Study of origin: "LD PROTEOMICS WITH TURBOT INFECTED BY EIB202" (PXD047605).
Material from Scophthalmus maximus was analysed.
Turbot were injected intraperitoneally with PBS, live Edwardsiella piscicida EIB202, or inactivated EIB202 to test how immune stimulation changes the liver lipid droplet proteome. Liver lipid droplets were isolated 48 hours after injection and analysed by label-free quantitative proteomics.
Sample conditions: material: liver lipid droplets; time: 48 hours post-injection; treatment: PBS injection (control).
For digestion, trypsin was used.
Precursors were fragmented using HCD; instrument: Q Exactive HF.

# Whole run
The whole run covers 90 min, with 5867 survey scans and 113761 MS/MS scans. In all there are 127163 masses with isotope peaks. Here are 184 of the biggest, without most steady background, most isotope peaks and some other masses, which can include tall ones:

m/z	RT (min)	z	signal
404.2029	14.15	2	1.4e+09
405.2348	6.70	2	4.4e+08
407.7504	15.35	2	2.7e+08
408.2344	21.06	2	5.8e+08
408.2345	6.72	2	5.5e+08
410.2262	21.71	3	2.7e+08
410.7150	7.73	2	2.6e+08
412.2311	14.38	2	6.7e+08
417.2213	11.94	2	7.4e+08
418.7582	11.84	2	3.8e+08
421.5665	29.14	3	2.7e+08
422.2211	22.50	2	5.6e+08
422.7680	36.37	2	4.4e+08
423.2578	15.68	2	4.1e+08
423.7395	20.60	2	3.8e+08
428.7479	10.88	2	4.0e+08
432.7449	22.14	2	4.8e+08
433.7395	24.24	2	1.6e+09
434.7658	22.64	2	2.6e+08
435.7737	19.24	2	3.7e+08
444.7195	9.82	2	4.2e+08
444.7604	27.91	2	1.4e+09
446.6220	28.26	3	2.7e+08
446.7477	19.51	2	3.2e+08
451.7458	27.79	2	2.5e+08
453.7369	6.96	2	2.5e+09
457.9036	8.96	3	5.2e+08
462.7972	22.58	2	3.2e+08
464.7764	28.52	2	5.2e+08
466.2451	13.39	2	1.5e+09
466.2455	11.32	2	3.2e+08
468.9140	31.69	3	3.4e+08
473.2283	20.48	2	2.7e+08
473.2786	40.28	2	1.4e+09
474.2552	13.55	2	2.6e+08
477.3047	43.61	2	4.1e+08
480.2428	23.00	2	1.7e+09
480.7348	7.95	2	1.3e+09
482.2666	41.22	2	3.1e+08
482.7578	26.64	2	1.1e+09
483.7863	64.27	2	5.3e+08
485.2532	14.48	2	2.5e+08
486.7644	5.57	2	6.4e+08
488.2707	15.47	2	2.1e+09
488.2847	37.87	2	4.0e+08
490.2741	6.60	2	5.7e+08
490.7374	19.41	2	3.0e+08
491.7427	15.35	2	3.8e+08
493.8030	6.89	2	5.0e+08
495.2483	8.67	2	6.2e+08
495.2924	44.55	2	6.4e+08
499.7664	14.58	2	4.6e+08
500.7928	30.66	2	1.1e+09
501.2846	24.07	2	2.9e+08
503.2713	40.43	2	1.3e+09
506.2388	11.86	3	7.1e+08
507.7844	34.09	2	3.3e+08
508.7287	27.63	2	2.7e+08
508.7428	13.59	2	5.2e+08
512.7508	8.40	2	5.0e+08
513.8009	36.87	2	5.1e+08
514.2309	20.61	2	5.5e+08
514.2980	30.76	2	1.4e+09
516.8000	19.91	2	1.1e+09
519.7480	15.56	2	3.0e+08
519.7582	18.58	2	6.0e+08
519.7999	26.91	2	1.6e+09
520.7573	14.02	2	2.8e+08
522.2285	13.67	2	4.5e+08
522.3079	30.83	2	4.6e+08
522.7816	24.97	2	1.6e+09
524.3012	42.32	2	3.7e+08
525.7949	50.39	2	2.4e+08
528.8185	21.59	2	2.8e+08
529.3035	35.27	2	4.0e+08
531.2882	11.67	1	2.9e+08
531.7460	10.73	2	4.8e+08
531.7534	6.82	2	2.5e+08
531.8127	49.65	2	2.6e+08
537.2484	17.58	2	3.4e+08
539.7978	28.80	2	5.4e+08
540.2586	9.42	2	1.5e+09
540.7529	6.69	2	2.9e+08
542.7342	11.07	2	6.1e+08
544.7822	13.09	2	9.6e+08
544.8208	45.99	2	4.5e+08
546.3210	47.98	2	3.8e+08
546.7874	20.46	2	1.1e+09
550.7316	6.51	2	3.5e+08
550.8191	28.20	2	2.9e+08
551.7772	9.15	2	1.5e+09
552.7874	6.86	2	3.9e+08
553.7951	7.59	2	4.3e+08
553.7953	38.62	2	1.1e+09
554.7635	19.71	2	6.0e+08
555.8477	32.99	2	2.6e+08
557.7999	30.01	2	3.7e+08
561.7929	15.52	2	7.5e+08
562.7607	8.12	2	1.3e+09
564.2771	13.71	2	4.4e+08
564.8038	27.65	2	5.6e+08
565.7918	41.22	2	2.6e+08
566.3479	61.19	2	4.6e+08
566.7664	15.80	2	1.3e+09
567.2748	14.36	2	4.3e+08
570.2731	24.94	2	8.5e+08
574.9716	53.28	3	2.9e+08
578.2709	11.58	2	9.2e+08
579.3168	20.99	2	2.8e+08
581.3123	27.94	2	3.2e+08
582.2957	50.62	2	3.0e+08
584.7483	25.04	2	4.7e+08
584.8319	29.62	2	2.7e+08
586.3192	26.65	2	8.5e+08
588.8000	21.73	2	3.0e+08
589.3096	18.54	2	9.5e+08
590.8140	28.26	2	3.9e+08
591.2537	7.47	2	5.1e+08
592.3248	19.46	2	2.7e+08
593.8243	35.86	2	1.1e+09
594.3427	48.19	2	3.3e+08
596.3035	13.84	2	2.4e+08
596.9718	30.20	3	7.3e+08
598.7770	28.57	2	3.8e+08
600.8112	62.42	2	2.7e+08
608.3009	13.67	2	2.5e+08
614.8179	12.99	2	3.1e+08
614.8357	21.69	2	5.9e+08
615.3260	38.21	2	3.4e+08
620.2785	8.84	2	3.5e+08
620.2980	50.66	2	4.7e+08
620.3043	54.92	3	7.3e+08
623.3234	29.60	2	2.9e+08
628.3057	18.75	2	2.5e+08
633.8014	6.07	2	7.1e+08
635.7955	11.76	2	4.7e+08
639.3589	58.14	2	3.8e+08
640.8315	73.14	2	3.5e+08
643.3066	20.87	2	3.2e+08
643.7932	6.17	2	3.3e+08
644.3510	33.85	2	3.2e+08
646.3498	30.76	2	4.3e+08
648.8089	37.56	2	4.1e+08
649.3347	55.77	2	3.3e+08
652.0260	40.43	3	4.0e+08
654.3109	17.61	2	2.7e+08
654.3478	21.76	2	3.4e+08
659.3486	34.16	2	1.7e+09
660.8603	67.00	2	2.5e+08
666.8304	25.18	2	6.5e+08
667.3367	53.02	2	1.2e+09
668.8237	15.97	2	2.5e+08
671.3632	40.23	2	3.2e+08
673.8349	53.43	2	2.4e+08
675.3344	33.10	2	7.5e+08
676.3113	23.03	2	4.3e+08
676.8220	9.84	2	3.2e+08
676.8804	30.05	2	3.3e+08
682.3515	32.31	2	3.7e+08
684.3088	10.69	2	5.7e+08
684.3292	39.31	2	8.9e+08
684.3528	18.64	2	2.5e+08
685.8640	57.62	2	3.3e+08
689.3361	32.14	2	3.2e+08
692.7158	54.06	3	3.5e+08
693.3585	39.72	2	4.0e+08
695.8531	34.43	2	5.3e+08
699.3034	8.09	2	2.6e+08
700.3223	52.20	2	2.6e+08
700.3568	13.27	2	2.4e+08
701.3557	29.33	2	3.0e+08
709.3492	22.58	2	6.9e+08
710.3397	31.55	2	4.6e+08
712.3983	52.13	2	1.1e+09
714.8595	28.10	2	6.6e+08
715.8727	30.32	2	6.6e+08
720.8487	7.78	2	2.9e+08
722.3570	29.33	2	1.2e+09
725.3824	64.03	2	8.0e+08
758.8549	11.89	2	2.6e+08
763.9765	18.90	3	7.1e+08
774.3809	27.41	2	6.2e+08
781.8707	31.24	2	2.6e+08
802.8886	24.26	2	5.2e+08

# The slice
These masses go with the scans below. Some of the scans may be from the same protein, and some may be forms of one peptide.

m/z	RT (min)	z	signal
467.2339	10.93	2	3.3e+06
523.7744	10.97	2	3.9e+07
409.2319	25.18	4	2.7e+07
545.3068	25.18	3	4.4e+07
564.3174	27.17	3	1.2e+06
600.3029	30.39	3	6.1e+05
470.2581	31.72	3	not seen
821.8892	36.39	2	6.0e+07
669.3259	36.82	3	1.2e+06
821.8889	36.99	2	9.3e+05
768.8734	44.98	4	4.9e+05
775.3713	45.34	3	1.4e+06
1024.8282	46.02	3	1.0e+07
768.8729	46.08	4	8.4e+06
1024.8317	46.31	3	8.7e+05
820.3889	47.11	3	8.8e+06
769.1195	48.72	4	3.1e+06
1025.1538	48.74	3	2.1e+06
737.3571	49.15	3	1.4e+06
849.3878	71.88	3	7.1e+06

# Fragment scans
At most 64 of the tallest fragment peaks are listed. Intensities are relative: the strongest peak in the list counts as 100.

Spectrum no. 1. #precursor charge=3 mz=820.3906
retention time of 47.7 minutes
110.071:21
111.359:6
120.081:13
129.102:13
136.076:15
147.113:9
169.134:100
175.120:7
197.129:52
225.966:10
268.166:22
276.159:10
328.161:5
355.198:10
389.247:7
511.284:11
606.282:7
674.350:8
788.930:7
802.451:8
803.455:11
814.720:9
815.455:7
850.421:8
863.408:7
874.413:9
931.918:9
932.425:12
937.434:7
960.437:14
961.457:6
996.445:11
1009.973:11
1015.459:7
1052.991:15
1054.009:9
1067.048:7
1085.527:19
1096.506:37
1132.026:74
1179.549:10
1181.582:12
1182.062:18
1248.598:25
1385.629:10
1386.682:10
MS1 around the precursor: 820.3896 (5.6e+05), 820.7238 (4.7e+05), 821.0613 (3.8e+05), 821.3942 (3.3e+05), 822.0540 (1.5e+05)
Annotated peaks: 110.071: immonium H | 120.081: immonium F | 129.102: y1-H2O | 136.076: immonium Y | 147.113: y1 | 169.134: a2 | 197.129: b2 | 268.166: b3 | 276.159: y2 | 355.198: b4 | 389.247: y3 | 606.282: b11^2 | 814.720: precursor-NH3^3 | 874.413: y14^2 | 931.918: y15^2 | 932.425: y15^2 iso1 | 996.445: y16^2 | 1052.991: y17^2 | 1085.527: y9 | 1096.506: y18^2 | 1132.026: y19^2 | 1248.598: y10 | 1385.629: y11
Likeliest peptide: PVASLEDSQFHYGFNSQYLEK - very strong, 99%
Source protein: microsomal epoxide hydrolase (ephx1, A0A8D2ZH89)

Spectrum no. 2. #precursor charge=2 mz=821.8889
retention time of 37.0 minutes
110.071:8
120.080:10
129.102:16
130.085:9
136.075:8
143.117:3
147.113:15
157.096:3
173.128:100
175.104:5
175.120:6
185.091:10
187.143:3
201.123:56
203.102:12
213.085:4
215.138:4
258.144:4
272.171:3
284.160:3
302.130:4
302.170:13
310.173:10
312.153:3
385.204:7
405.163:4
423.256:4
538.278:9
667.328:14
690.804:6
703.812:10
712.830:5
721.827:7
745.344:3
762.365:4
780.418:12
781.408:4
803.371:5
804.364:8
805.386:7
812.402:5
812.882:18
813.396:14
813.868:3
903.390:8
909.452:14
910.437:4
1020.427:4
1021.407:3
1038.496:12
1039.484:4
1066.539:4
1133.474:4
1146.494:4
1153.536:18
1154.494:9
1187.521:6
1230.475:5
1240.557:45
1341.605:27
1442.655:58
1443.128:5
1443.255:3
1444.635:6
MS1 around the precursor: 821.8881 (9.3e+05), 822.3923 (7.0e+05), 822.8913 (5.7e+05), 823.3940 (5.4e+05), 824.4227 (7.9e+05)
Annotated peaks: 129.102: y1-H2O | 130.085: y1-NH3 | 136.075: immonium Y | 147.113: y1 | 173.128: a2 | 185.091: internal TT-H2O | 201.123: b2 | 203.102: internal TT | 284.160: b3-H2O | 302.170: b3 | 310.173: y2 | 385.204: b4-H2O | 405.163: internal TTSD | 423.256: y3 | 538.278: y4 | 667.328: y5 | 712.830: y12-H2O^2 | 721.827: y12^2 | 762.365: y13-H2O^2 | 780.418: y6 | 812.882: precursor-H2O^2 | 909.452: y7 | 1038.496: y8 | 1153.536: y9 | 1240.557: y10 | 1341.605: y11 | 1442.655: y12
Likeliest peptide: TVTTSDEELEDLYK - very strong, 99%
Source protein: microsomal epoxide hydrolase (ephx1, A0A8D2ZH89)

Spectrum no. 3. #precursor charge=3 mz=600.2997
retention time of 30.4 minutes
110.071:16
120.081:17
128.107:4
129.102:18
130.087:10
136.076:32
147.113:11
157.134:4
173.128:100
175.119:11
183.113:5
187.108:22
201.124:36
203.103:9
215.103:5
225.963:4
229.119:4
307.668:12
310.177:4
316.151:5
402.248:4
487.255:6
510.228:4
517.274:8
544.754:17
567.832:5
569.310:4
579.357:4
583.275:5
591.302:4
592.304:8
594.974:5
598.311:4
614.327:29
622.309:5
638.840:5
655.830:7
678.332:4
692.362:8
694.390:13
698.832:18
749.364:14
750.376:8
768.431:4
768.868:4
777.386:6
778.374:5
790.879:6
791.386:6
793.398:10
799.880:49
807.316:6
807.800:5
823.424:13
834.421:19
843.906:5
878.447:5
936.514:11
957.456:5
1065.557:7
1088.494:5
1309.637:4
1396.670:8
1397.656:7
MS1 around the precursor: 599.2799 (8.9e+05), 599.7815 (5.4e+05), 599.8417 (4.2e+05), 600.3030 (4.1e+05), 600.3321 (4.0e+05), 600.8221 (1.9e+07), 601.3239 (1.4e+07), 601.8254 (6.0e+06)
Compared with scan 2, this peptide measures about 156.11 Da heavier. The peaks in common include that scan's b2. Shifted by that mass: that scan's y3 to 579.357 (y4 here), y4 to 694.390 (y5 here), y5 to 823.424 (y6 here), y6 to 936.514 (y7 here), y7 to 1065.557 (y8 here).
Annotated peaks: 136.076: immonium Y | 173.128: a2 | 175.119: y1 | 183.113: b2-H2O | 201.124: b2 | 203.103: internal TT | 229.119: internal DL | 579.357: y4 | 694.390: y5 | 698.832: y11^2 | 749.364: y12^2 | 790.879: y13-H2O^2 | 791.386: y13-H2O^2 iso1 | 799.880: y13^2 | 823.424: y6 | 936.514: y7 | 1065.557: y8 | 1309.637: y10 | 1396.670: y11
Likeliest peptide: TVTTSDEELEDLYKR - strong, 90%
Source protein: microsomal epoxide hydrolase (ephx1, A0A8D2ZH89)

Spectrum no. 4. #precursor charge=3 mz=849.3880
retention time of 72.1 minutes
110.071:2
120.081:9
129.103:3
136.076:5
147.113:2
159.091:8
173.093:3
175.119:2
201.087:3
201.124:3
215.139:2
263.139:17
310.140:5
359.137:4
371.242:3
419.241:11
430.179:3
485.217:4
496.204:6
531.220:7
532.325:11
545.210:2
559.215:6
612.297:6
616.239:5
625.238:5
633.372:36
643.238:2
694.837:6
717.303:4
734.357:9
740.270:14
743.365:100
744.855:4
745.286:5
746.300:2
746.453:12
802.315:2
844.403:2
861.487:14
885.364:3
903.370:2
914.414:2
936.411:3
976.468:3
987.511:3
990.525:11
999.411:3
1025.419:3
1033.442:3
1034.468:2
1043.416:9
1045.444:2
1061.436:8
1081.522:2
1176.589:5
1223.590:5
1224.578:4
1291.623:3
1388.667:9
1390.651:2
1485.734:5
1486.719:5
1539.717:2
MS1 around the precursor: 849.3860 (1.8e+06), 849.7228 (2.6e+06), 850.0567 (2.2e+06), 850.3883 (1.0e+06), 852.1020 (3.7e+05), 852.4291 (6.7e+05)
Annotated peaks: 120.081: immonium F | 159.091: immonium W | 173.093: a2 | 201.087: b2 | 215.139: internal IT | 263.139: y2 | 310.140: internal PPD | 359.137: internal DGW | 371.242: internal TIR | 419.241: y3 | 496.204: internal PPDGE | 531.220: a5 | 532.325: y4 | 559.215: b5 | 633.372: y5 | 694.837: y12^2 | 734.357: y13-H2O^2 | 743.365: y13^2 | 746.453: y6 | 802.315: b7 | 861.487: y7 | 903.370: b8 | 990.525: y8 | 1033.442: a10 | 1043.416: b10-H2O | 1061.436: b10 | 1176.589: y10 | 1291.623: y11 | 1388.667: y12 | 1485.734: y13
Likeliest peptide: AEDGWWGTGTPPDGEEDITIRPF - very strong, 99%
Source protein: microsomal epoxide hydrolase (ephx1, A0A8D2ZH89)

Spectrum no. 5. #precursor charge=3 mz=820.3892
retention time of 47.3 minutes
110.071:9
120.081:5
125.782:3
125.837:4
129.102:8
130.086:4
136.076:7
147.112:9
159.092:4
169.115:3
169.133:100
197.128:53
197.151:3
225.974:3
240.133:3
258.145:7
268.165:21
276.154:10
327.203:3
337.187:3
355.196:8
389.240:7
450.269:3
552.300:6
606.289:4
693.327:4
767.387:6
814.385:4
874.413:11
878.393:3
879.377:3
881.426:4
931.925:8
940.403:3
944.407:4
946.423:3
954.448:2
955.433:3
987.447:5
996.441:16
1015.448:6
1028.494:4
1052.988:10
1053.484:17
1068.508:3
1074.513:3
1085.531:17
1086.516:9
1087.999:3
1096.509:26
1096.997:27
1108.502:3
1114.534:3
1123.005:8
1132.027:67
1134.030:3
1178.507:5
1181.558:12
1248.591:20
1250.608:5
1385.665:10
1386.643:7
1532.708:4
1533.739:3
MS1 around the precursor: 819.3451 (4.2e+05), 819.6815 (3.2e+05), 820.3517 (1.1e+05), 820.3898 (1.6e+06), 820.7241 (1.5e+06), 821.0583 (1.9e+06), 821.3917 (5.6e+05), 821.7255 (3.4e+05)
Same precursor as scan 1 and at about the same time. Recurring here: that scan's y9, y10, y14^2, y15^2, y16^2, y17^2, y18^2 and y19^2.
Annotated peaks: 110.071: immonium H | 120.081: immonium F | 129.102: y1-H2O | 130.086: y1-NH3 | 136.076: immonium Y | 147.112: y1 | 169.133: a2 | 197.128: b2 | 258.145: y2-H2O | 268.165: b3 | 276.154: y2 | 327.203: a4 | 337.187: b4-H2O | 355.196: b4 | 389.240: y3 | 450.269: b5-H2O | 552.300: y4 | 606.289: b11^2 | 693.327: y11^2 | 767.387: y6 | 814.385: precursor-H2O^3 | 874.413: y14^2 | 881.426: y7 | 931.925: y15^2 | 954.448: b17^2 | 987.447: y16-H2O^2 | 996.441: y16^2 | 1028.494: y8 | 1052.988: y17^2 | 1053.484: y17^2 iso1 | 1068.508: y9-NH3 | 1074.513: b10 | 1085.531: y9 | 1087.999: y18-NH3^2 | 1096.509: y18^2 | 1123.005: y19-H2O^2 | 1132.027: y19^2 | 1181.558: y20^2 | 1248.591: y10 | 1385.665: y11 | 1532.708: y12
Likeliest peptide: PVASLEDSQFHYGFNSQYLEK - very strong, 99%
Source protein: microsomal epoxide hydrolase (ephx1, A0A8D2ZH89)

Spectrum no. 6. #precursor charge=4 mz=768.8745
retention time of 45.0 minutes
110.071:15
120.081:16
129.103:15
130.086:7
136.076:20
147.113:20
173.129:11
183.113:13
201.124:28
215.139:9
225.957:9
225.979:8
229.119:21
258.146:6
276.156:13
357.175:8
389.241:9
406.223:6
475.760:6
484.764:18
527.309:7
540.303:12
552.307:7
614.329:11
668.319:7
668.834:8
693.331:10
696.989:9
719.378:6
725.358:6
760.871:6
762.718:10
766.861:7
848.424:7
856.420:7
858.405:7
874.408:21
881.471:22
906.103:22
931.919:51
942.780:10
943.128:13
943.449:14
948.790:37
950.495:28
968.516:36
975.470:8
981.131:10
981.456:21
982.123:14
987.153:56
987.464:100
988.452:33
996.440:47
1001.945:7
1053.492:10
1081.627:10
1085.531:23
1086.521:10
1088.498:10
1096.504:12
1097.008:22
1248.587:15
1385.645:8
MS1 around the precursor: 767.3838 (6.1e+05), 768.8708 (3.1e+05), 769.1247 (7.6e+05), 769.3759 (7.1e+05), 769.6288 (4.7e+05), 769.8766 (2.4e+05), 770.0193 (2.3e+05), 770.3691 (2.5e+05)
Against scan 1, this peptide measures about 613.32 Da heavier. Shared peaks include that scan's y2, y3, y9, y10, y11, y14^2, y15^2 and y16^2. Shifted by that mass: scan 1's b3 to 881.471 (b8 here), b4 to 968.516 (b9 here).
Annotated peaks: 110.071: immonium H | 120.081: immonium F | 129.103: y1-H2O | 130.086: y1-NH3 | 136.076: immonium Y | 147.113: y1 | 201.124: a2 | 229.119: b2 | 258.146: y2-H2O | 276.156: y2 | 357.175: b3 | 389.241: y3 | 475.760: b9-H2O^2 | 484.764: b9^2 | 552.307: y4 | 614.329: b5 | 693.331: y11^2 | 766.861: y12^2 | 874.408: y14^2 | 881.471: b8 | 906.103: y23^3 | 931.919: y15^2 | 948.790: y24^3 | 950.495: b9-H2O | 968.516: b9 | 996.440: y16^2 | 1085.531: y9 | 1248.587: y10 | 1385.645: y11
Likeliest peptide: IDQTRPVASLEDSQFHYGFNSQYLEK - very strong, 99%
Source protein: microsomal epoxide hydrolase (ephx1, A0A8D2ZH89)

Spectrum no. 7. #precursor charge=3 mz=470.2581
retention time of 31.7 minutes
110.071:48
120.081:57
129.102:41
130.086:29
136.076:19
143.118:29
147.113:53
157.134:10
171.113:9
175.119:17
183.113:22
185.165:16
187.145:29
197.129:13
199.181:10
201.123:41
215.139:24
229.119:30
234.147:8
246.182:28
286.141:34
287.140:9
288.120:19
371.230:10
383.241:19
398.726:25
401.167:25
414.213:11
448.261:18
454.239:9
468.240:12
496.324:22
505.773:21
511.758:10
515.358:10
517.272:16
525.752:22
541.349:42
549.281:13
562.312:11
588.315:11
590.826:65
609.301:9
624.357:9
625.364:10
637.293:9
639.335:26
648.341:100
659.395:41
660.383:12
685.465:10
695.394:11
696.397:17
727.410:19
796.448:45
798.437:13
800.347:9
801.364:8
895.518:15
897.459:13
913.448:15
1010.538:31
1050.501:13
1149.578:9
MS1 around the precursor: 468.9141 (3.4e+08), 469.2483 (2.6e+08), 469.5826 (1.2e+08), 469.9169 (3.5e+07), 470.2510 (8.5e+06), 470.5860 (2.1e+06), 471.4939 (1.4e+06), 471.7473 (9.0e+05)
Annotated peaks: 110.071: immonium H | 129.102: y1-H2O | 130.086: y1-NH3 | 136.076: immonium Y | 143.118: internal GI-CO | 147.113: y1 | 171.113: internal GI | 201.123: a2 | 229.119: b2 | 246.182: y2 | 286.141: b3 | 383.241: y3 | 398.726: y6^2 | 401.167: internal DGID | 414.213: internal HYL | 448.261: y7^2 | 496.324: y4 | 505.773: y8^2 | 562.312: y9^2 | 590.826: y10^2 | 639.335: y11-H2O^2 | 648.341: y11^2 | 659.395: y5 | 796.448: y6 | 895.518: y7 | 913.448: b8 | 1010.538: y8
Likeliest peptide: IDGIDVHYLHVK - very strong, 99%
Source protein: microsomal epoxide hydrolase (ephx1, A0A8D2ZH89)

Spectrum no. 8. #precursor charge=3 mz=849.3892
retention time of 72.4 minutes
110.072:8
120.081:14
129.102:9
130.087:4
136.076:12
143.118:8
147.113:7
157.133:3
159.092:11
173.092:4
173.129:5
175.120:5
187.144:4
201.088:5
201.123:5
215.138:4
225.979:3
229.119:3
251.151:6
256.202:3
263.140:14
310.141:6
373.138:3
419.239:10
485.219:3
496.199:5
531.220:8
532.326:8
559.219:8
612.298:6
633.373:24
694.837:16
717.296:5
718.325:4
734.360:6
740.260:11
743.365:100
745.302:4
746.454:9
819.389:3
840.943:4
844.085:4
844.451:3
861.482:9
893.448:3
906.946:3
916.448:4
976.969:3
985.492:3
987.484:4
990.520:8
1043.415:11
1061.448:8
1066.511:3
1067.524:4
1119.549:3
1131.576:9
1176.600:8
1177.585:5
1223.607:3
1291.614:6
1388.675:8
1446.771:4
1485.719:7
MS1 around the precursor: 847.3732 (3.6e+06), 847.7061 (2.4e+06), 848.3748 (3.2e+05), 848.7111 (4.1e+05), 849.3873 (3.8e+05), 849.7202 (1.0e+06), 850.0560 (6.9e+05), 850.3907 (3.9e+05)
Same precursor as scan 4 and at about the same time. The peaks in common include scan 4's y7, y8, y10, y11, y12, y12^2, y13 and y13^2.
Annotated peaks: 120.081: immonium F | 159.092: immonium W | 173.092: a2 | 187.144: internal IT-CO | 201.088: b2 | 201.123: internal DI-CO | 215.138: internal IT | 229.119: internal DI | 263.140: y2 | 310.141: internal PPD | 373.138: b4 | 419.239: y3 | 531.220: a5 | 532.326: y4 | 559.219: b5 | 633.373: y5 | 694.837: y12^2 | 717.296: a6 | 734.360: y13-H2O^2 | 743.365: y13^2 | 745.302: b6 | 746.454: y6 | 844.451: y7-NH3 | 861.482: y7 | 990.520: y8 | 1043.415: b10-H2O | 1061.448: b10 | 1119.549: y9 | 1176.600: y10 | 1291.614: y11 | 1388.675: y12 | 1485.719: y13
Likeliest peptide: AEDGWWGTGTPPDGEEDITIRPF - very strong, 99%
Source protein: microsomal epoxide hydrolase (ephx1, A0A8D2ZH89)

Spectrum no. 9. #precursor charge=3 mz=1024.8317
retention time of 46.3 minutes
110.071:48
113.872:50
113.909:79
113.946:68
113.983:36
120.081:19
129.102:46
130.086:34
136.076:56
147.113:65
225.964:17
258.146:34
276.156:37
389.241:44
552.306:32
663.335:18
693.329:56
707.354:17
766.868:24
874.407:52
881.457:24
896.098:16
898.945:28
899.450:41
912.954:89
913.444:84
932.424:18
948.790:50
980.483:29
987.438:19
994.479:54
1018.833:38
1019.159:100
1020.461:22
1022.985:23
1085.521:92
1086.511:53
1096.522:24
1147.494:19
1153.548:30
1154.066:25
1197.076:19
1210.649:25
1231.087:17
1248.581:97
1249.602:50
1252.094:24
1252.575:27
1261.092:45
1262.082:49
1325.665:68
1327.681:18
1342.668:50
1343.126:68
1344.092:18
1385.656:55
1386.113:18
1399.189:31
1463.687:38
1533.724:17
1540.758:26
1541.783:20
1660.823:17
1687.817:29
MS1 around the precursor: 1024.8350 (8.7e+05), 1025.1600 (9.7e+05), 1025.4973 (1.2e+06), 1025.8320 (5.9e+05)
Same neutral mass as scan 6, in a different charge state. Recurring here: that scan's y4, y9, y10, y11, y11^2, y12^2, y14^2 and y24^3.
Annotated peaks: 110.071: immonium H | 120.081: immonium F | 129.102: y1-H2O | 130.086: y1-NH3 | 136.076: immonium Y | 147.113: y1 | 258.146: y2-H2O | 276.156: y2 | 389.241: y3 | 552.306: y4 | 663.335: b12^2 | 693.329: y11^2 | 766.868: y12^2 | 874.407: y14^2 | 912.954: b16^2 | 948.790: y24^3 | 987.438: y16-H2O^2 | 994.479: b17^2 | 1018.833: precursor-H2O^3 | 1019.159: precursor-NH3^3 | 1022.985: b18^2 | 1085.521: y9 | 1096.522: b19^2 | 1153.548: b20^2 | 1197.076: b21^2 | 1210.649: b11 | 1248.581: y10 | 1252.094: b22-H2O^2 | 1252.575: b22-NH3^2 | 1261.092: b22^2 | 1325.665: b12 | 1385.656: y11 | 1399.189: b24^2 | 1463.687: b25^2 | 1540.758: b14 | 1687.817: b15
Likeliest peptide: IDQTRPVASLEDSQFHYGFNSQYLEK - very strong, 99%
Source protein: microsomal epoxide hydrolase (ephx1, A0A8D2ZH89)

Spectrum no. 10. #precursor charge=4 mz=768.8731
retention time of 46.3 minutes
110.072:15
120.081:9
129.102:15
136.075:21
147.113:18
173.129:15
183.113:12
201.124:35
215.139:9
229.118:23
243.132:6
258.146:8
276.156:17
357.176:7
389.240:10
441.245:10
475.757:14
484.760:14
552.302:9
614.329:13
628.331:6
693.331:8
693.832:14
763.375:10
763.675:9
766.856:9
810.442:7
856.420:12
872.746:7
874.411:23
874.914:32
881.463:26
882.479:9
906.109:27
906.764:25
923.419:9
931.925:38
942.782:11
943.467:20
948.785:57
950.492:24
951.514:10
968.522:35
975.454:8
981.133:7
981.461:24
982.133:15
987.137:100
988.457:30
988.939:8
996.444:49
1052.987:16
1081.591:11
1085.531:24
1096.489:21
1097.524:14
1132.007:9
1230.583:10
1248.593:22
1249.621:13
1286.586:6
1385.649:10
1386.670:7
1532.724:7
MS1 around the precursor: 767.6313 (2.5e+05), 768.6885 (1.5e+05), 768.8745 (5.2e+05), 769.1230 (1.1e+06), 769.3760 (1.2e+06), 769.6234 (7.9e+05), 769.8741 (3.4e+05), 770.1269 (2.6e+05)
Same precursor as scan 6. Recurring here: scan 6's y11, y11^2, y12^2, y14^2, y15^2, y16^2, y23^3 and y24^3.
Annotated peaks: 110.072: immonium H | 120.081: immonium F | 129.102: y1-H2O | 136.075: immonium Y | 147.113: y1 | 201.124: a2 | 215.139: internal LE-CO | 229.118: b2 | 243.132: internal LE | 258.146: y2-H2O | 276.156: y2 | 357.176: b3 | 389.240: y3 | 441.245: b8^2 | 475.757: b9-H2O^2 | 484.760: b9^2 | 552.302: y4 | 614.329: b5 | 693.331: y11^2 | 693.832: y11^2 iso1 | 766.856: y12^2 | 810.442: b7 | 874.411: y14^2 | 874.914: y14^2 iso1 | 906.109: y23^3 | 923.419: y15-NH3^2 | 931.925: y15^2 | 948.785: y24^3 | 950.492: b9-H2O | 968.522: b9 | 987.137: y25^3 | 996.444: y16^2 | 1052.987: y17^2 | 1081.591: b10 | 1085.531: y9 | 1096.489: y18^2 | 1132.007: y19^2 | 1230.583: y10-H2O | 1248.593: y10 | 1385.649: y11 | 1532.724: y12
Likeliest peptide: IDQTRPVASLEDSQFHYGFNSQYLEK - very strong, 99%
Source protein: microsomal epoxide hydrolase (ephx1, A0A8D2ZH89)

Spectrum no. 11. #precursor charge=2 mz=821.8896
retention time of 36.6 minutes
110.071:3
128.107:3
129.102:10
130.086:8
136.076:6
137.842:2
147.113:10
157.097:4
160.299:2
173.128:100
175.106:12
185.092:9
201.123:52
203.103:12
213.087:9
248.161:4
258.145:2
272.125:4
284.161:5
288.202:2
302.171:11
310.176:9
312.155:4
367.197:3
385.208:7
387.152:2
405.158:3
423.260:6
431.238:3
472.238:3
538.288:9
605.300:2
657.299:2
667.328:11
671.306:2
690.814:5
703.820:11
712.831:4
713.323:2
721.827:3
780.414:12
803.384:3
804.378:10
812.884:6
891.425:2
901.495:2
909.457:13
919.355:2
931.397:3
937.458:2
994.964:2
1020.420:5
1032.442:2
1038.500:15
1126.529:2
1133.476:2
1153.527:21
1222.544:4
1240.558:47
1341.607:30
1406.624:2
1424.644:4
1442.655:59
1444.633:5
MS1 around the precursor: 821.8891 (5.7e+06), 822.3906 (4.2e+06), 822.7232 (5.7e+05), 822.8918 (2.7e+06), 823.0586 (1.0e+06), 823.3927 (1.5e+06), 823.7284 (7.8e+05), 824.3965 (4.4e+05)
Same precursor as scan 2 and at about the same time. Recurring here: that scan's y6, y7, y8, y9, y10, y11, y12 and y12^2.
Annotated peaks: 129.102: y1-H2O | 130.086: y1-NH3 | 136.076: immonium Y | 147.113: y1 | 173.128: a2 | 175.106: internal TT-CO | 185.092: internal TT-H2O | 201.123: b2 | 203.103: internal TT | 284.161: b3-H2O | 302.171: b3 | 310.176: y2 | 385.208: b4-H2O | 405.158: internal TTSD | 423.260: y3 | 472.238: b5-H2O | 538.288: y4 | 667.328: y5 | 671.306: y11^2 | 712.831: y12-H2O^2 | 713.323: y12-NH3^2 | 721.827: y12^2 | 780.414: y6 | 812.884: precursor-H2O^2 | 909.457: y7 | 1038.500: y8 | 1153.527: y9 | 1222.544: y10-H2O | 1240.558: y10 | 1341.607: y11 | 1424.644: y12-H2O | 1442.655: y12
Likeliest peptide: TVTTSDEELEDLYK - very strong, 99%
Source protein: microsomal epoxide hydrolase (ephx1, A0A8D2ZH89)

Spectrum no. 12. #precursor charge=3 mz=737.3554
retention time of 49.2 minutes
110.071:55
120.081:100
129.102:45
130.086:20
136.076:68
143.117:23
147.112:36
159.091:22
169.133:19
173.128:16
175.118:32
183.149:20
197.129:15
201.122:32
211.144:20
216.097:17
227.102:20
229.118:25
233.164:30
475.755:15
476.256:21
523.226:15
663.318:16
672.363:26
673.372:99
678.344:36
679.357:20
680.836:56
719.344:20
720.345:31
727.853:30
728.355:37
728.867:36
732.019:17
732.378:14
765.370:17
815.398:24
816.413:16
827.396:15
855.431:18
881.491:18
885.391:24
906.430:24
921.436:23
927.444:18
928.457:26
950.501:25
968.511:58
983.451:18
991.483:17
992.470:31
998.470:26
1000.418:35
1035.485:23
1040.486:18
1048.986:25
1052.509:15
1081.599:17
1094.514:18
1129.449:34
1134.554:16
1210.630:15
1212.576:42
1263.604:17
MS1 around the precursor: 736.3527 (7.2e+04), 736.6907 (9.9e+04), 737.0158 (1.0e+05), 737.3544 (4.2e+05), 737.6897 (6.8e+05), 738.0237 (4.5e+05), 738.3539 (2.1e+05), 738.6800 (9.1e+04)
Against scan 10, the neutral mass is about 862.42 Da lighter. Recurring here: that scan's b2, b9 and b10. Moved by the same mass: scan 10's y11 to 523.226 (y4 here).
Annotated peaks: 110.071: immonium H | 120.081: immonium F | 136.076: immonium Y | 201.122: a2 | 229.118: b2 | 475.755: b9-H2O^2 | 476.256: b9-NH3^2 | 523.226: y4 | 881.491: b8 | 885.391: y7 | 927.444: y16^2 | 950.501: b9-H2O | 968.511: b9 | 991.483: y17^2 | 1000.418: y8 | 1040.486: y18-NH3^2 | 1048.986: y18^2 | 1081.599: b10 | 1129.449: y9 | 1210.630: b11
Likeliest peptide: IDQTRPVASLEDSQFHYGF - very strong, 99%
Source protein: microsomal epoxide hydrolase (ephx1, A0A8D2ZH89)

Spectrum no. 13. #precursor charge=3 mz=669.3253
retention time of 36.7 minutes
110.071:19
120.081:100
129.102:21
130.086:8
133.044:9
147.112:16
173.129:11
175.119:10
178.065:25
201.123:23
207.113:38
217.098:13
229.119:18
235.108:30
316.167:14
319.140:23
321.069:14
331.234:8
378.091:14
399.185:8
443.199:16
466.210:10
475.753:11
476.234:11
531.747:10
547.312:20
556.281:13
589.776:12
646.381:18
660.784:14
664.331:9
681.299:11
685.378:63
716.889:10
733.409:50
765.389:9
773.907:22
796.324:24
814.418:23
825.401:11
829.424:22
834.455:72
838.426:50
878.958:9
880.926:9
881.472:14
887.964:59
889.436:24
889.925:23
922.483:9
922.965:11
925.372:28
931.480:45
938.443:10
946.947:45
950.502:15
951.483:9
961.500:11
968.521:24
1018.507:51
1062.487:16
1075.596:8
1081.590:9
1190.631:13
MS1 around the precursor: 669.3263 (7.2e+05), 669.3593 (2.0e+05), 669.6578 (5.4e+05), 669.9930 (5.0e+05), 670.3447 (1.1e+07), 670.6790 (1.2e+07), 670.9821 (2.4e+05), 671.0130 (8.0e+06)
Against scan 12, the neutral mass is about 204.09 Da lighter. The peaks in common include scan 12's b2, b8, b9 and b10. Moved by the same mass, divided by the ion's charge: scan 12's y4 to 319.140 (y2 here), y7 to 681.299 (y5 here), y8 to 796.324 (y6 here), y9 to 925.372 (y7 here), y16^2 to 825.401 (y14^2 here).
Annotated peaks: 110.071: immonium H | 120.081: immonium F | 201.123: a2 | 229.119: b2 | 319.140: y2 | 466.210: y3 | 475.753: b9-H2O^2 | 681.299: y5 | 796.324: y6 | 825.401: y14^2 | 880.926: y15-NH3^2 | 881.472: b8 | 889.436: y15^2 | 925.372: y7 | 938.443: y16-NH3^2 | 946.947: y16^2 | 950.502: b9-H2O | 951.483: b9-NH3 | 968.521: b9 | 1081.590: b10
Likeliest peptide: IDQTRPVASLEDSQFHY - very strong, 99%
Source protein: microsomal epoxide hydrolase (ephx1, A0A8D2ZH89)

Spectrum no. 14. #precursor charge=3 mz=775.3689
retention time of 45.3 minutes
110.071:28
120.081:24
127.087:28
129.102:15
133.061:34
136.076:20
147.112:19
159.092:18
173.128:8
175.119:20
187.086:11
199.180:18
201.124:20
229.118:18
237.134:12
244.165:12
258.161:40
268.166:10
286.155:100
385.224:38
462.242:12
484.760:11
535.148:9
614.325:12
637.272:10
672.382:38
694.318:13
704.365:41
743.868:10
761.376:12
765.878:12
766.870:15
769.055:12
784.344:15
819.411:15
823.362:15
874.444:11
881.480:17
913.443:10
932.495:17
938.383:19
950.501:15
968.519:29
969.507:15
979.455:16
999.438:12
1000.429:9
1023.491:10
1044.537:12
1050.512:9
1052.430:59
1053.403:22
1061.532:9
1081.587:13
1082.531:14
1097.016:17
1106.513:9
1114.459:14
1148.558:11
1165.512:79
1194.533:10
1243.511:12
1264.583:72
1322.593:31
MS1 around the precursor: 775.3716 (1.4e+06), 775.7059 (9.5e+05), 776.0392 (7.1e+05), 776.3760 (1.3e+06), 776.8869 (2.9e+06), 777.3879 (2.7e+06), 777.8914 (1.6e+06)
Against scan 12, this peptide measures about 114.04 Da heavier. The peaks in common include scan 12's b2, b8, b9 and b10. Shifted by that mass: scan 12's y4 to 637.272 (y5 here), y7 to 999.438 (y8 here), y8 to 1114.459 (y9 here), y9 to 1243.511 (y10 here).
Annotated peaks: 110.071: immonium H | 120.081: immonium F | 133.061: y1 | 136.076: immonium Y | 201.124: a2 | 229.118: b2 | 268.166: internal PVA | 484.760: b9^2 | 614.325: b5 | 637.272: y5 | 784.344: y6 | 881.480: b8 | 950.501: b9-H2O | 968.519: b9 | 999.438: y8 | 1081.587: b10 | 1097.016: y19-H2O^2 | 1114.459: y9 | 1243.511: y10
Likeliest peptide: IDQTRPVASLEDSQFHYGFN - very strong, 99%
Source protein: microsomal epoxide hydrolase (ephx1, A0A8D2ZH89)

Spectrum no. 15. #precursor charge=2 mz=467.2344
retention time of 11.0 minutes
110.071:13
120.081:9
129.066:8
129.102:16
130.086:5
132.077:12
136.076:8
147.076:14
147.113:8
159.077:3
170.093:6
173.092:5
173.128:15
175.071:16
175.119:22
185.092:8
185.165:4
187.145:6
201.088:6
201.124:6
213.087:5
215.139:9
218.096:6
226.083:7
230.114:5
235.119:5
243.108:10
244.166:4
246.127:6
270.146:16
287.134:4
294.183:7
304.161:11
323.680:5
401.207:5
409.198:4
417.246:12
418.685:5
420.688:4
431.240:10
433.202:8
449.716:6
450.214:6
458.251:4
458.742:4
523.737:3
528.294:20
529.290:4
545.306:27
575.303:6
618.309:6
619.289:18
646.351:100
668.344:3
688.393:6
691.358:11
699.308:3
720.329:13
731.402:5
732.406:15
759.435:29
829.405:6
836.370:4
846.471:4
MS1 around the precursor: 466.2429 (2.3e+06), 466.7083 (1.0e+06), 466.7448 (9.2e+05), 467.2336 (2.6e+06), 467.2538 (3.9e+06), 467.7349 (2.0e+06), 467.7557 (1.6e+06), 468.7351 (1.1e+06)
Annotated peaks: 110.071: immonium H | 120.081: immonium F | 129.102: y1-H2O | 130.086: y1-NH3 | 136.076: immonium Y | 147.113: y1 | 226.083: b2-NH3 | 243.108: b2 | 294.183: y2 | 431.240: y3 | 528.294: y4 | 691.358: y5
Likeliest peptide: NQYPHFK - very strong, 99%
Source protein: microsomal epoxide hydrolase (ephx1, A0A8D2ZH89)

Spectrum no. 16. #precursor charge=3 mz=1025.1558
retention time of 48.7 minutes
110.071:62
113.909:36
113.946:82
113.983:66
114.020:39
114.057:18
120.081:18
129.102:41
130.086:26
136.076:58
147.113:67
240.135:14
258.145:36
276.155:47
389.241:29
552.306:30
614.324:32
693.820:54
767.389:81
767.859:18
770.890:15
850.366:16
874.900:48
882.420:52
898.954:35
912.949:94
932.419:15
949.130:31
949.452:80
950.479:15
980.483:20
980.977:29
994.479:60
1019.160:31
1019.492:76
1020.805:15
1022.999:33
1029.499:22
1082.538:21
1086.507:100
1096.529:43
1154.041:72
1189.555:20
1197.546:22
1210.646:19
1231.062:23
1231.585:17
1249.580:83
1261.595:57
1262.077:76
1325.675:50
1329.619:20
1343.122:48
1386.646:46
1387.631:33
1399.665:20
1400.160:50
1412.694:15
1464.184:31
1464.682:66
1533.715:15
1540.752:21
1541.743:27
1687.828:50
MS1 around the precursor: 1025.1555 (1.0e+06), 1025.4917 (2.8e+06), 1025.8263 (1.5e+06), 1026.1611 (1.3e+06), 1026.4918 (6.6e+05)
Against scan 9, the neutral mass is about 0.97 Da heavier. Recurring here: scan 9's b16^2, b17^2, b18^2, b19^2, y1, y2, y3 and y4. Shifted by that mass, divided by the ion's charge: scan 9's b20^2 to 1154.041, b21^2 to 1197.546, b22^2 to 1261.595, b24^2 to 1399.665, b25^2 to 1464.184.
Annotated peaks: 110.071: immonium H | 120.081: immonium F | 129.102: y1-H2O | 130.086: y1-NH3 | 136.076: immonium Y | 147.113: y1 | 258.145: y2-H2O | 276.155: y2 | 389.241: y3 | 552.306: y4 | 614.324: b5 | 693.820: y11^2 | 767.389: y6 | 770.890: b14^2 | 874.900: y14^2 | 882.420: y7 | 912.949: b16^2 | 932.419: y15^2 | 994.479: b17^2 | 1019.160: precursor-H2O^3 | 1019.492: precursor-NH3^3 | 1022.999: b18^2 | 1029.499: y8 | 1086.507: y9 | 1096.529: b19^2 | 1154.041: b20^2 | 1197.546: b21^2 | 1210.646: b11 | 1231.585: y10-H2O | 1249.580: y10 | 1261.595: b22^2 | 1325.675: b12 | 1343.122: b23^2 | 1386.646: y11 | 1399.665: b24^2 | 1400.160: b24^2 iso1 | 1412.694: b13 | 1464.184: b25^2 | 1464.682: b25^2 iso1 | 1533.715: y12 | 1540.752: b14 | 1541.743: b14 iso1 | 1687.828: b15
Likeliest peptide: IDQTRPVASLEDSQFHYGFN(deam)SQYLEK - very strong, 99%
Source protein: microsomal epoxide hydrolase (ephx1, A0A8D2ZH89)

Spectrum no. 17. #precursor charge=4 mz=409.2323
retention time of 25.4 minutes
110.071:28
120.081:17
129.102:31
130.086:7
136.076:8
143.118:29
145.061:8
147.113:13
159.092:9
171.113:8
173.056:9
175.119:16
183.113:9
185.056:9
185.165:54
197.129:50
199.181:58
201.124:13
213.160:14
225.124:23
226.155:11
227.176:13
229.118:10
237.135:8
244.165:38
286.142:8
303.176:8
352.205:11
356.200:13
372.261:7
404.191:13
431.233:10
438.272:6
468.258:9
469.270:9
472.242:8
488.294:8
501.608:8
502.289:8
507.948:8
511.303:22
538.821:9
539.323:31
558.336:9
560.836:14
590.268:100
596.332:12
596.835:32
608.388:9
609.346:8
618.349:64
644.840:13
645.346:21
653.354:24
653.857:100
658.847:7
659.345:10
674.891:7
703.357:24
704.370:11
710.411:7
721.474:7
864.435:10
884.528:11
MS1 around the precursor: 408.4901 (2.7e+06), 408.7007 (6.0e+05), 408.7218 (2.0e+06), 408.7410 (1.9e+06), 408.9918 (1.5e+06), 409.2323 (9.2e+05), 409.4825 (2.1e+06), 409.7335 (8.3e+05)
Against scan 7, this peptide measures about 225.15 Da heavier. The peaks in common include scan 7's b2, b3 and y1. Moved by the same mass, divided by the ion's charge: scan 7's y3 to 608.388 (y5 here), y4 to 721.474 (y6 here), y5 to 884.528 (y7 here), y6^2 to 511.303 (y8^2 here), y7^2 to 560.836 (y9^2 here).
Annotated peaks: 110.071: immonium H | 129.102: y1-H2O | 130.086: y1-NH3 | 136.076: immonium Y | 147.113: y1 | 201.124: a2 | 226.155: y2-H2O | 229.118: b2 | 244.165: y2 | 286.142: b3 | 352.205: y12^4 | 372.261: y3 | 469.270: y12^3 | 511.303: y8^2 | 560.836: y9^2 | 608.388: y5 | 609.346: y10-H2O^2 | 618.349: y10^2 | 674.891: y11^2 | 721.474: y6 | 884.528: y7
Likeliest peptide: IDGIDVHYLHVKPK - very strong, 99%
Source protein: microsomal epoxide hydrolase (ephx1, A0A8D2ZH89)

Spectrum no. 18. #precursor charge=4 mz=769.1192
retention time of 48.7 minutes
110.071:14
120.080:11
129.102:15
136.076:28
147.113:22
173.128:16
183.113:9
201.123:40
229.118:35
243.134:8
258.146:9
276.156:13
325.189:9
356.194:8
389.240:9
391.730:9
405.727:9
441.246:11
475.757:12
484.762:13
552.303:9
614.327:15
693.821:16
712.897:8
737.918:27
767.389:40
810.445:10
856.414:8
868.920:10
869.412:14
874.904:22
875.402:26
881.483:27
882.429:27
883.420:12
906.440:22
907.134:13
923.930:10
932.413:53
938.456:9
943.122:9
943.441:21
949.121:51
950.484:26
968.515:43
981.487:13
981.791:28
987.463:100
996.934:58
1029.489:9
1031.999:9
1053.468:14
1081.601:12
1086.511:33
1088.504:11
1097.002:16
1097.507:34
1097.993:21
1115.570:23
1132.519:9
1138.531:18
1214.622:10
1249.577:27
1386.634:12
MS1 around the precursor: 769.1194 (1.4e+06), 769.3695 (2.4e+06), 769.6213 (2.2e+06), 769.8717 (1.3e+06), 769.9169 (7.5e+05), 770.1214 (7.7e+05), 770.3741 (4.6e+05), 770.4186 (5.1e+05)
The same neutral mass as scan 16, at another charge and at about the same time. The peaks in common include scan 16's y7, y8, y9, y10, y11, y11^2, y14^2 and y15^2.
Annotated peaks: 110.071: immonium H | 120.080: immonium F | 129.102: y1-H2O | 136.076: immonium Y | 147.113: y1 | 201.123: a2 | 229.118: b2 | 243.134: internal LE | 258.146: y2-H2O | 276.156: y2 | 356.194: b6^2 | 389.240: y3 | 405.727: b7^2 | 441.246: b8^2 | 475.757: b9-H2O^2 | 484.762: b9^2 | 552.303: y4 | 614.327: b5 | 693.821: y11^2 | 767.389: y6 | 810.445: b7 | 874.904: y14^2 | 875.402: y14^2 iso1 | 881.483: b8 | 882.429: y7 | 906.440: y23^3 | 932.413: y15^2 | 949.121: y24^3 | 968.515: b9 | 987.463: y25^3 | 996.934: y16^2 | 1029.489: y8 | 1053.468: y17^2 | 1081.601: b10 | 1086.511: y9 | 1097.002: y18^2 | 1097.507: y18^2 iso1 | 1132.519: y19^2 | 1249.577: y10 | 1386.634: y11
Likeliest peptide: IDQTRPVASLEDSQFHYGFN(deam)SQYLEK - very strong, 98%
Source protein: microsomal epoxide hydrolase (ephx1, A0A8D2ZH89)

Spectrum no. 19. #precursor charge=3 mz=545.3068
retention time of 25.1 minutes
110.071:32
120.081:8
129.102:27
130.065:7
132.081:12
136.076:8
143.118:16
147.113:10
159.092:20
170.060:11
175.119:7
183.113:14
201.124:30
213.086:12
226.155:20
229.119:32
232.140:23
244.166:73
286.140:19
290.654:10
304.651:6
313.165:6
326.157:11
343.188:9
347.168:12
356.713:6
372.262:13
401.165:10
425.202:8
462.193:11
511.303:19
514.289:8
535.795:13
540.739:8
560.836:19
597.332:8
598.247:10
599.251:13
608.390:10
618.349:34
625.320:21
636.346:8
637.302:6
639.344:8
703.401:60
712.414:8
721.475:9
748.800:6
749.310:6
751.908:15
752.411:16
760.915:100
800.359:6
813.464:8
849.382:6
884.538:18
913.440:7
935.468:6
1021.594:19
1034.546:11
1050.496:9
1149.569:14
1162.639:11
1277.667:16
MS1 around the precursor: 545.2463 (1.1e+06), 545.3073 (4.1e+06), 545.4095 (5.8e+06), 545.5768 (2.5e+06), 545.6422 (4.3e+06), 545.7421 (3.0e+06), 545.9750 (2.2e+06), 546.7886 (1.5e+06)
The same neutral mass as scan 17, in a different charge state and at about the same time. The peaks in common include that scan's y2, y3, y5, y6, y7, y8^2, y9^2 and y10^2.
Annotated peaks: 110.071: immonium H | 129.102: y1-H2O | 136.076: immonium Y | 147.113: y1 | 201.124: a2 | 226.155: y2-H2O | 229.119: b2 | 244.166: y2 | 286.140: b3 | 372.262: y3 | 401.165: internal DGID | 511.303: y8^2 | 560.836: y9^2 | 608.390: y5 | 618.349: y10^2 | 703.401: y12^2 | 721.475: y6 | 751.908: y13-H2O^2 | 752.411: y13-H2O^2 iso1 | 760.915: y13^2 | 884.538: y7 | 913.440: b8 | 1021.594: y8
Likeliest peptide: IDGIDVHYLHVKPK - very strong, 99%
Source protein: microsomal epoxide hydrolase (ephx1, A0A8D2ZH89)

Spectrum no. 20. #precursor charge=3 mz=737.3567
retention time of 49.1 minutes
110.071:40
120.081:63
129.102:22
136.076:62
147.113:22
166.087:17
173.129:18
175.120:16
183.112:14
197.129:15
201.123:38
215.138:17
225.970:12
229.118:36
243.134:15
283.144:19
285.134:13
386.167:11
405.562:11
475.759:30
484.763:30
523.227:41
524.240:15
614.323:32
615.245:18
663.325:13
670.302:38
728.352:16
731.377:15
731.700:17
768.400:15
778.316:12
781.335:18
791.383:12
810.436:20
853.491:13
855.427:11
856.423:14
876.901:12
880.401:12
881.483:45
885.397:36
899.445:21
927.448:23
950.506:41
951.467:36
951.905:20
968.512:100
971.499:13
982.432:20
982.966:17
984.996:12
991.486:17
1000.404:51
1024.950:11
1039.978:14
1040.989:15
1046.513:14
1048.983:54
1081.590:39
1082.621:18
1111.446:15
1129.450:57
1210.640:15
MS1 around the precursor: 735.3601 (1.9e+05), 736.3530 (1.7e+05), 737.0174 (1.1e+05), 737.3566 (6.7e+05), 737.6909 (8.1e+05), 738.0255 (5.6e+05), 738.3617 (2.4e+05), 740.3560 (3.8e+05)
Same precursor as scan 12 and at about the same time. The peaks in common include scan 12's b11, y4, y7, y8, y9, y16^2, y17^2 and y18^2.
Annotated peaks: 110.071: immonium H | 120.081: immonium F | 136.076: immonium Y | 166.087: y1 | 197.129: internal PV | 201.123: a2 | 215.138: internal LE-CO | 229.118: b2 | 243.134: internal LE | 285.134: internal FH | 386.167: y3 | 475.759: b9-H2O^2 | 484.763: b9^2 | 523.227: y4 | 614.323: b5 | 663.325: b12^2 | 670.302: y5 | 781.335: y6-NH3 | 810.436: b7 | 853.491: a8 | 881.483: b8 | 885.397: y7 | 927.448: y16^2 | 950.506: b9-H2O | 968.512: b9 | 982.966: y17-NH3^2 | 991.486: y17^2 | 1000.404: y8 | 1039.978: y18-H2O^2 | 1048.983: y18^2 | 1081.590: b10 | 1111.446: y9-H2O | 1129.450: y9 | 1210.640: b11
Likeliest peptide: IDQTRPVASLEDSQFHYGF - very strong, 99%
Source protein: microsomal epoxide hydrolase (ephx1, A0A8D2ZH89)

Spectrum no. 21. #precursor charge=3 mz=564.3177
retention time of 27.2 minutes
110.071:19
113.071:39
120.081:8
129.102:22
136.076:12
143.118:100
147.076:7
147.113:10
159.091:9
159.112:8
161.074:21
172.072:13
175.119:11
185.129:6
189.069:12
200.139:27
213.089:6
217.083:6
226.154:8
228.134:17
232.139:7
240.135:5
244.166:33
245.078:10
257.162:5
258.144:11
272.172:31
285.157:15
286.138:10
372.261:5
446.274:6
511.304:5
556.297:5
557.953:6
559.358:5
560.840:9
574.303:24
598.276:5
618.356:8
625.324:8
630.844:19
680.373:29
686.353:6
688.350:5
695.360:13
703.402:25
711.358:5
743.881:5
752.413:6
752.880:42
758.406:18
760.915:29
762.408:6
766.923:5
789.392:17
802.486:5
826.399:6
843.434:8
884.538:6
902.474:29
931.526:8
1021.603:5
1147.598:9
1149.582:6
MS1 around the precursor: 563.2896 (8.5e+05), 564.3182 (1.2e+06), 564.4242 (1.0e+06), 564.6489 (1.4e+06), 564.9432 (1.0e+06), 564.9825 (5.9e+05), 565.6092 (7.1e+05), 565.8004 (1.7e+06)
Relative to scan 17, the neutral mass is about 57.03 Da heavier. Shared peaks include scan 17's y1, y2, y3, y7, y8^2 and y9^2. Shifted by that mass, divided by the ion's charge: that scan's y11^2 to 703.402 (y12^2 here).
Annotated peaks: 110.071: immonium H | 129.102: y1-H2O | 136.076: immonium Y | 143.118: a1 | 147.113: y1 | 226.154: y2-H2O | 244.166: y2 | 258.144: a2 | 286.138: b2 | 372.261: y3 | 511.304: y8^2 | 560.840: y9^2 | 703.402: y12^2 | 760.915: y13^2 | 789.392: b7-H2O | 884.538: y7 | 1021.603: y8
Likeliest peptide: (cam)-IDGIDVHYLHVKPK - moderate, 80%
Source protein: microsomal epoxide hydrolase (ephx1, A0A8D2ZH89), if the peptide is right

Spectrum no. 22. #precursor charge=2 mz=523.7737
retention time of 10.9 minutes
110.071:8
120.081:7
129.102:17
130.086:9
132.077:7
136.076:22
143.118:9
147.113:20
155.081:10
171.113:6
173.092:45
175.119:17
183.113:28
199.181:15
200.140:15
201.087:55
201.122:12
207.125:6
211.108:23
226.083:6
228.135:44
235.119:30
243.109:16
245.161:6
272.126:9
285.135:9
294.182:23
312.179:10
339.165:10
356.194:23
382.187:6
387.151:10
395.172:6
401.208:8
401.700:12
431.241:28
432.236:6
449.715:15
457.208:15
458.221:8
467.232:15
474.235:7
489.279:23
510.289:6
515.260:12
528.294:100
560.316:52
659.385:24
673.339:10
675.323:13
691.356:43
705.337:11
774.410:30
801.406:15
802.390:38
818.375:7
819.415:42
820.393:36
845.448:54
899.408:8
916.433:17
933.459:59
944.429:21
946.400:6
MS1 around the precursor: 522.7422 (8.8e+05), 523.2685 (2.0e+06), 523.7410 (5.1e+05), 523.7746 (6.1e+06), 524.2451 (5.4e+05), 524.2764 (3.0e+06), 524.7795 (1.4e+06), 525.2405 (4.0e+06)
Relative to scan 15, this peptide measures about 113.08 Da heavier. The peaks in common include that scan's y1, y2, y3, y4 and y5. Shifted by that mass: that scan's b2 to 356.194 (b3 here).
Annotated peaks: 110.071: immonium H | 120.081: immonium F | 129.102: y1-H2O | 130.086: y1-NH3 | 136.076: immonium Y | 147.113: y1 | 200.140: a2 | 207.125: internal PH-CO | 211.108: b2-NH3 | 228.135: b2 | 235.119: internal PH | 243.109: internal NQ | 285.135: internal HF | 294.182: y2 | 339.165: b3-NH3 | 356.194: b3 | 382.187: internal PHF | 401.700: y6-NH3^2 | 431.241: y3 | 467.232: y7^2 | 515.260: precursor-NH3^2 | 528.294: y4 | 691.356: y5 | 802.390: y6-NH3 | 819.415: y6 | 916.433: y7-NH3 | 933.459: y7
Likeliest peptide: LNQYPHFK - very strong, 99%
Source protein: microsomal epoxide hydrolase (ephx1, A0A8D2ZH89)

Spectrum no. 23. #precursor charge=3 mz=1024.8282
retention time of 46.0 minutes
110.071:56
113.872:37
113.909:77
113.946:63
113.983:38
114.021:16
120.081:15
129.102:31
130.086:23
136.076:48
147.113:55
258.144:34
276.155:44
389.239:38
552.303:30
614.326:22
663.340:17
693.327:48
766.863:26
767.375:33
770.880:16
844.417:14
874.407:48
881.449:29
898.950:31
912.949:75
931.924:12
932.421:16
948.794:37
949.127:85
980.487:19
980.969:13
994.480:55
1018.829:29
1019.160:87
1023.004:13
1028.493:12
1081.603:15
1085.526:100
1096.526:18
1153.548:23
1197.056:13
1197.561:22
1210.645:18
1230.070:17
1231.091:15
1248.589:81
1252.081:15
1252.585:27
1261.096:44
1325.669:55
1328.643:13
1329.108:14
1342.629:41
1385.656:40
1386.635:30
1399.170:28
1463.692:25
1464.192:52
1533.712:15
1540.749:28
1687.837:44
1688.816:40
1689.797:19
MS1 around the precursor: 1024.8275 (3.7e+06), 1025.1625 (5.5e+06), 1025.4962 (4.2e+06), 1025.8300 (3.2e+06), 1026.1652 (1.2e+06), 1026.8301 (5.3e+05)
The same neutral mass as scan 10, in a different charge state and at about the same time. Recurring here: scan 10's y9, y10, y11, y11^2, y12^2, y14^2, y15^2 and y24^3.
Annotated peaks: 110.071: immonium H | 120.081: immonium F | 129.102: y1-H2O | 130.086: y1-NH3 | 136.076: immonium Y | 147.113: y1 | 258.144: y2-H2O | 276.155: y2 | 389.239: y3 | 552.303: y4 | 614.326: b5 | 663.340: b12^2 | 693.327: y11^2 | 766.863: y12^2 | 770.880: b14^2 | 844.417: b15^2 | 874.407: y14^2 | 912.949: b16^2 | 931.924: y15^2 | 932.421: y15^2 iso1 | 948.794: y24^3 | 949.127: y24^3 iso1 | 994.480: b17^2 | 1018.829: precursor-H2O^3 | 1019.160: precursor-NH3^3 | 1028.493: y8 | 1081.603: b10 | 1085.526: y9 | 1096.526: b19^2 | 1153.548: b20^2 | 1197.056: b21^2 | 1197.561: b21^2 iso1 | 1210.645: b11 | 1230.070: y21^2 | 1248.589: y10 | 1252.081: b22-H2O^2 | 1252.585: b22-NH3^2 | 1261.096: b22^2 | 1325.669: b12 | 1342.629: b23^2 | 1385.656: y11 | 1399.170: b24^2 | 1463.692: b25^2 | 1464.192: b25^2 iso1 | 1540.749: b14 | 1687.837: b15
Likeliest peptide: IDQTRPVASLEDSQFHYGFNSQYLEK - very strong, 99%
Source protein: microsomal epoxide hydrolase (ephx1, A0A8D2ZH89)

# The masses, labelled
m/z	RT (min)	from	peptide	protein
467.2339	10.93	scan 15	NQYPHFK	ephx1
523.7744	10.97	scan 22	LNQYPHFK	ephx1
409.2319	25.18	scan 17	IDGIDVHYLHVKPK	ephx1
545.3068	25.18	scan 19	IDGIDVHYLHVKPK	ephx1
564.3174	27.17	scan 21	(cam)-IDGIDVHYLHVKPK (uncertain)	ephx1, if the peptide is right
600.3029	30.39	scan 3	TVTTSDEELEDLYKR	ephx1
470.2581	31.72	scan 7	IDGIDVHYLHVK	ephx1
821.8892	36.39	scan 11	TVTTSDEELEDLYK	ephx1
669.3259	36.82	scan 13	IDQTRPVASLEDSQFHY	ephx1
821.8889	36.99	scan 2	TVTTSDEELEDLYK	ephx1
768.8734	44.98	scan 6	IDQTRPVASLEDSQFHYGFNSQYLEK	ephx1
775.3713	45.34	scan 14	IDQTRPVASLEDSQFHYGFN	ephx1
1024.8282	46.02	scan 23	IDQTRPVASLEDSQFHYGFNSQYLEK	ephx1
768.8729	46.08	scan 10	IDQTRPVASLEDSQFHYGFNSQYLEK	ephx1
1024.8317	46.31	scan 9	IDQTRPVASLEDSQFHYGFNSQYLEK	ephx1
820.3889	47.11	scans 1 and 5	PVASLEDSQFHYGFNSQYLEK	ephx1
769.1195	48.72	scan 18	IDQTRPVASLEDSQFHYGFN(deam)SQYLEK	ephx1
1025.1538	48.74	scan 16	IDQTRPVASLEDSQFHYGFN(deam)SQYLEK	ephx1
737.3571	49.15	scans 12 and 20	IDQTRPVASLEDSQFHYGF	ephx1
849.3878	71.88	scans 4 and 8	AEDGWWGTGTPPDGEEDITIRPF	ephx1

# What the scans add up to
- Scans 1, 2, 3, 4, 5, 6, 7, 8, 9, 10, 11, 12, 13, 14, 15, 16, 17, 18, 19, 20, 22 and 23: 12 peptides of microsomal epoxide hydrolase (ephx1, A0A8D2ZH89). These scans cover residues 59-122, 140-147 and 150-163 of its 486 residues. Scan 21 may belong here too.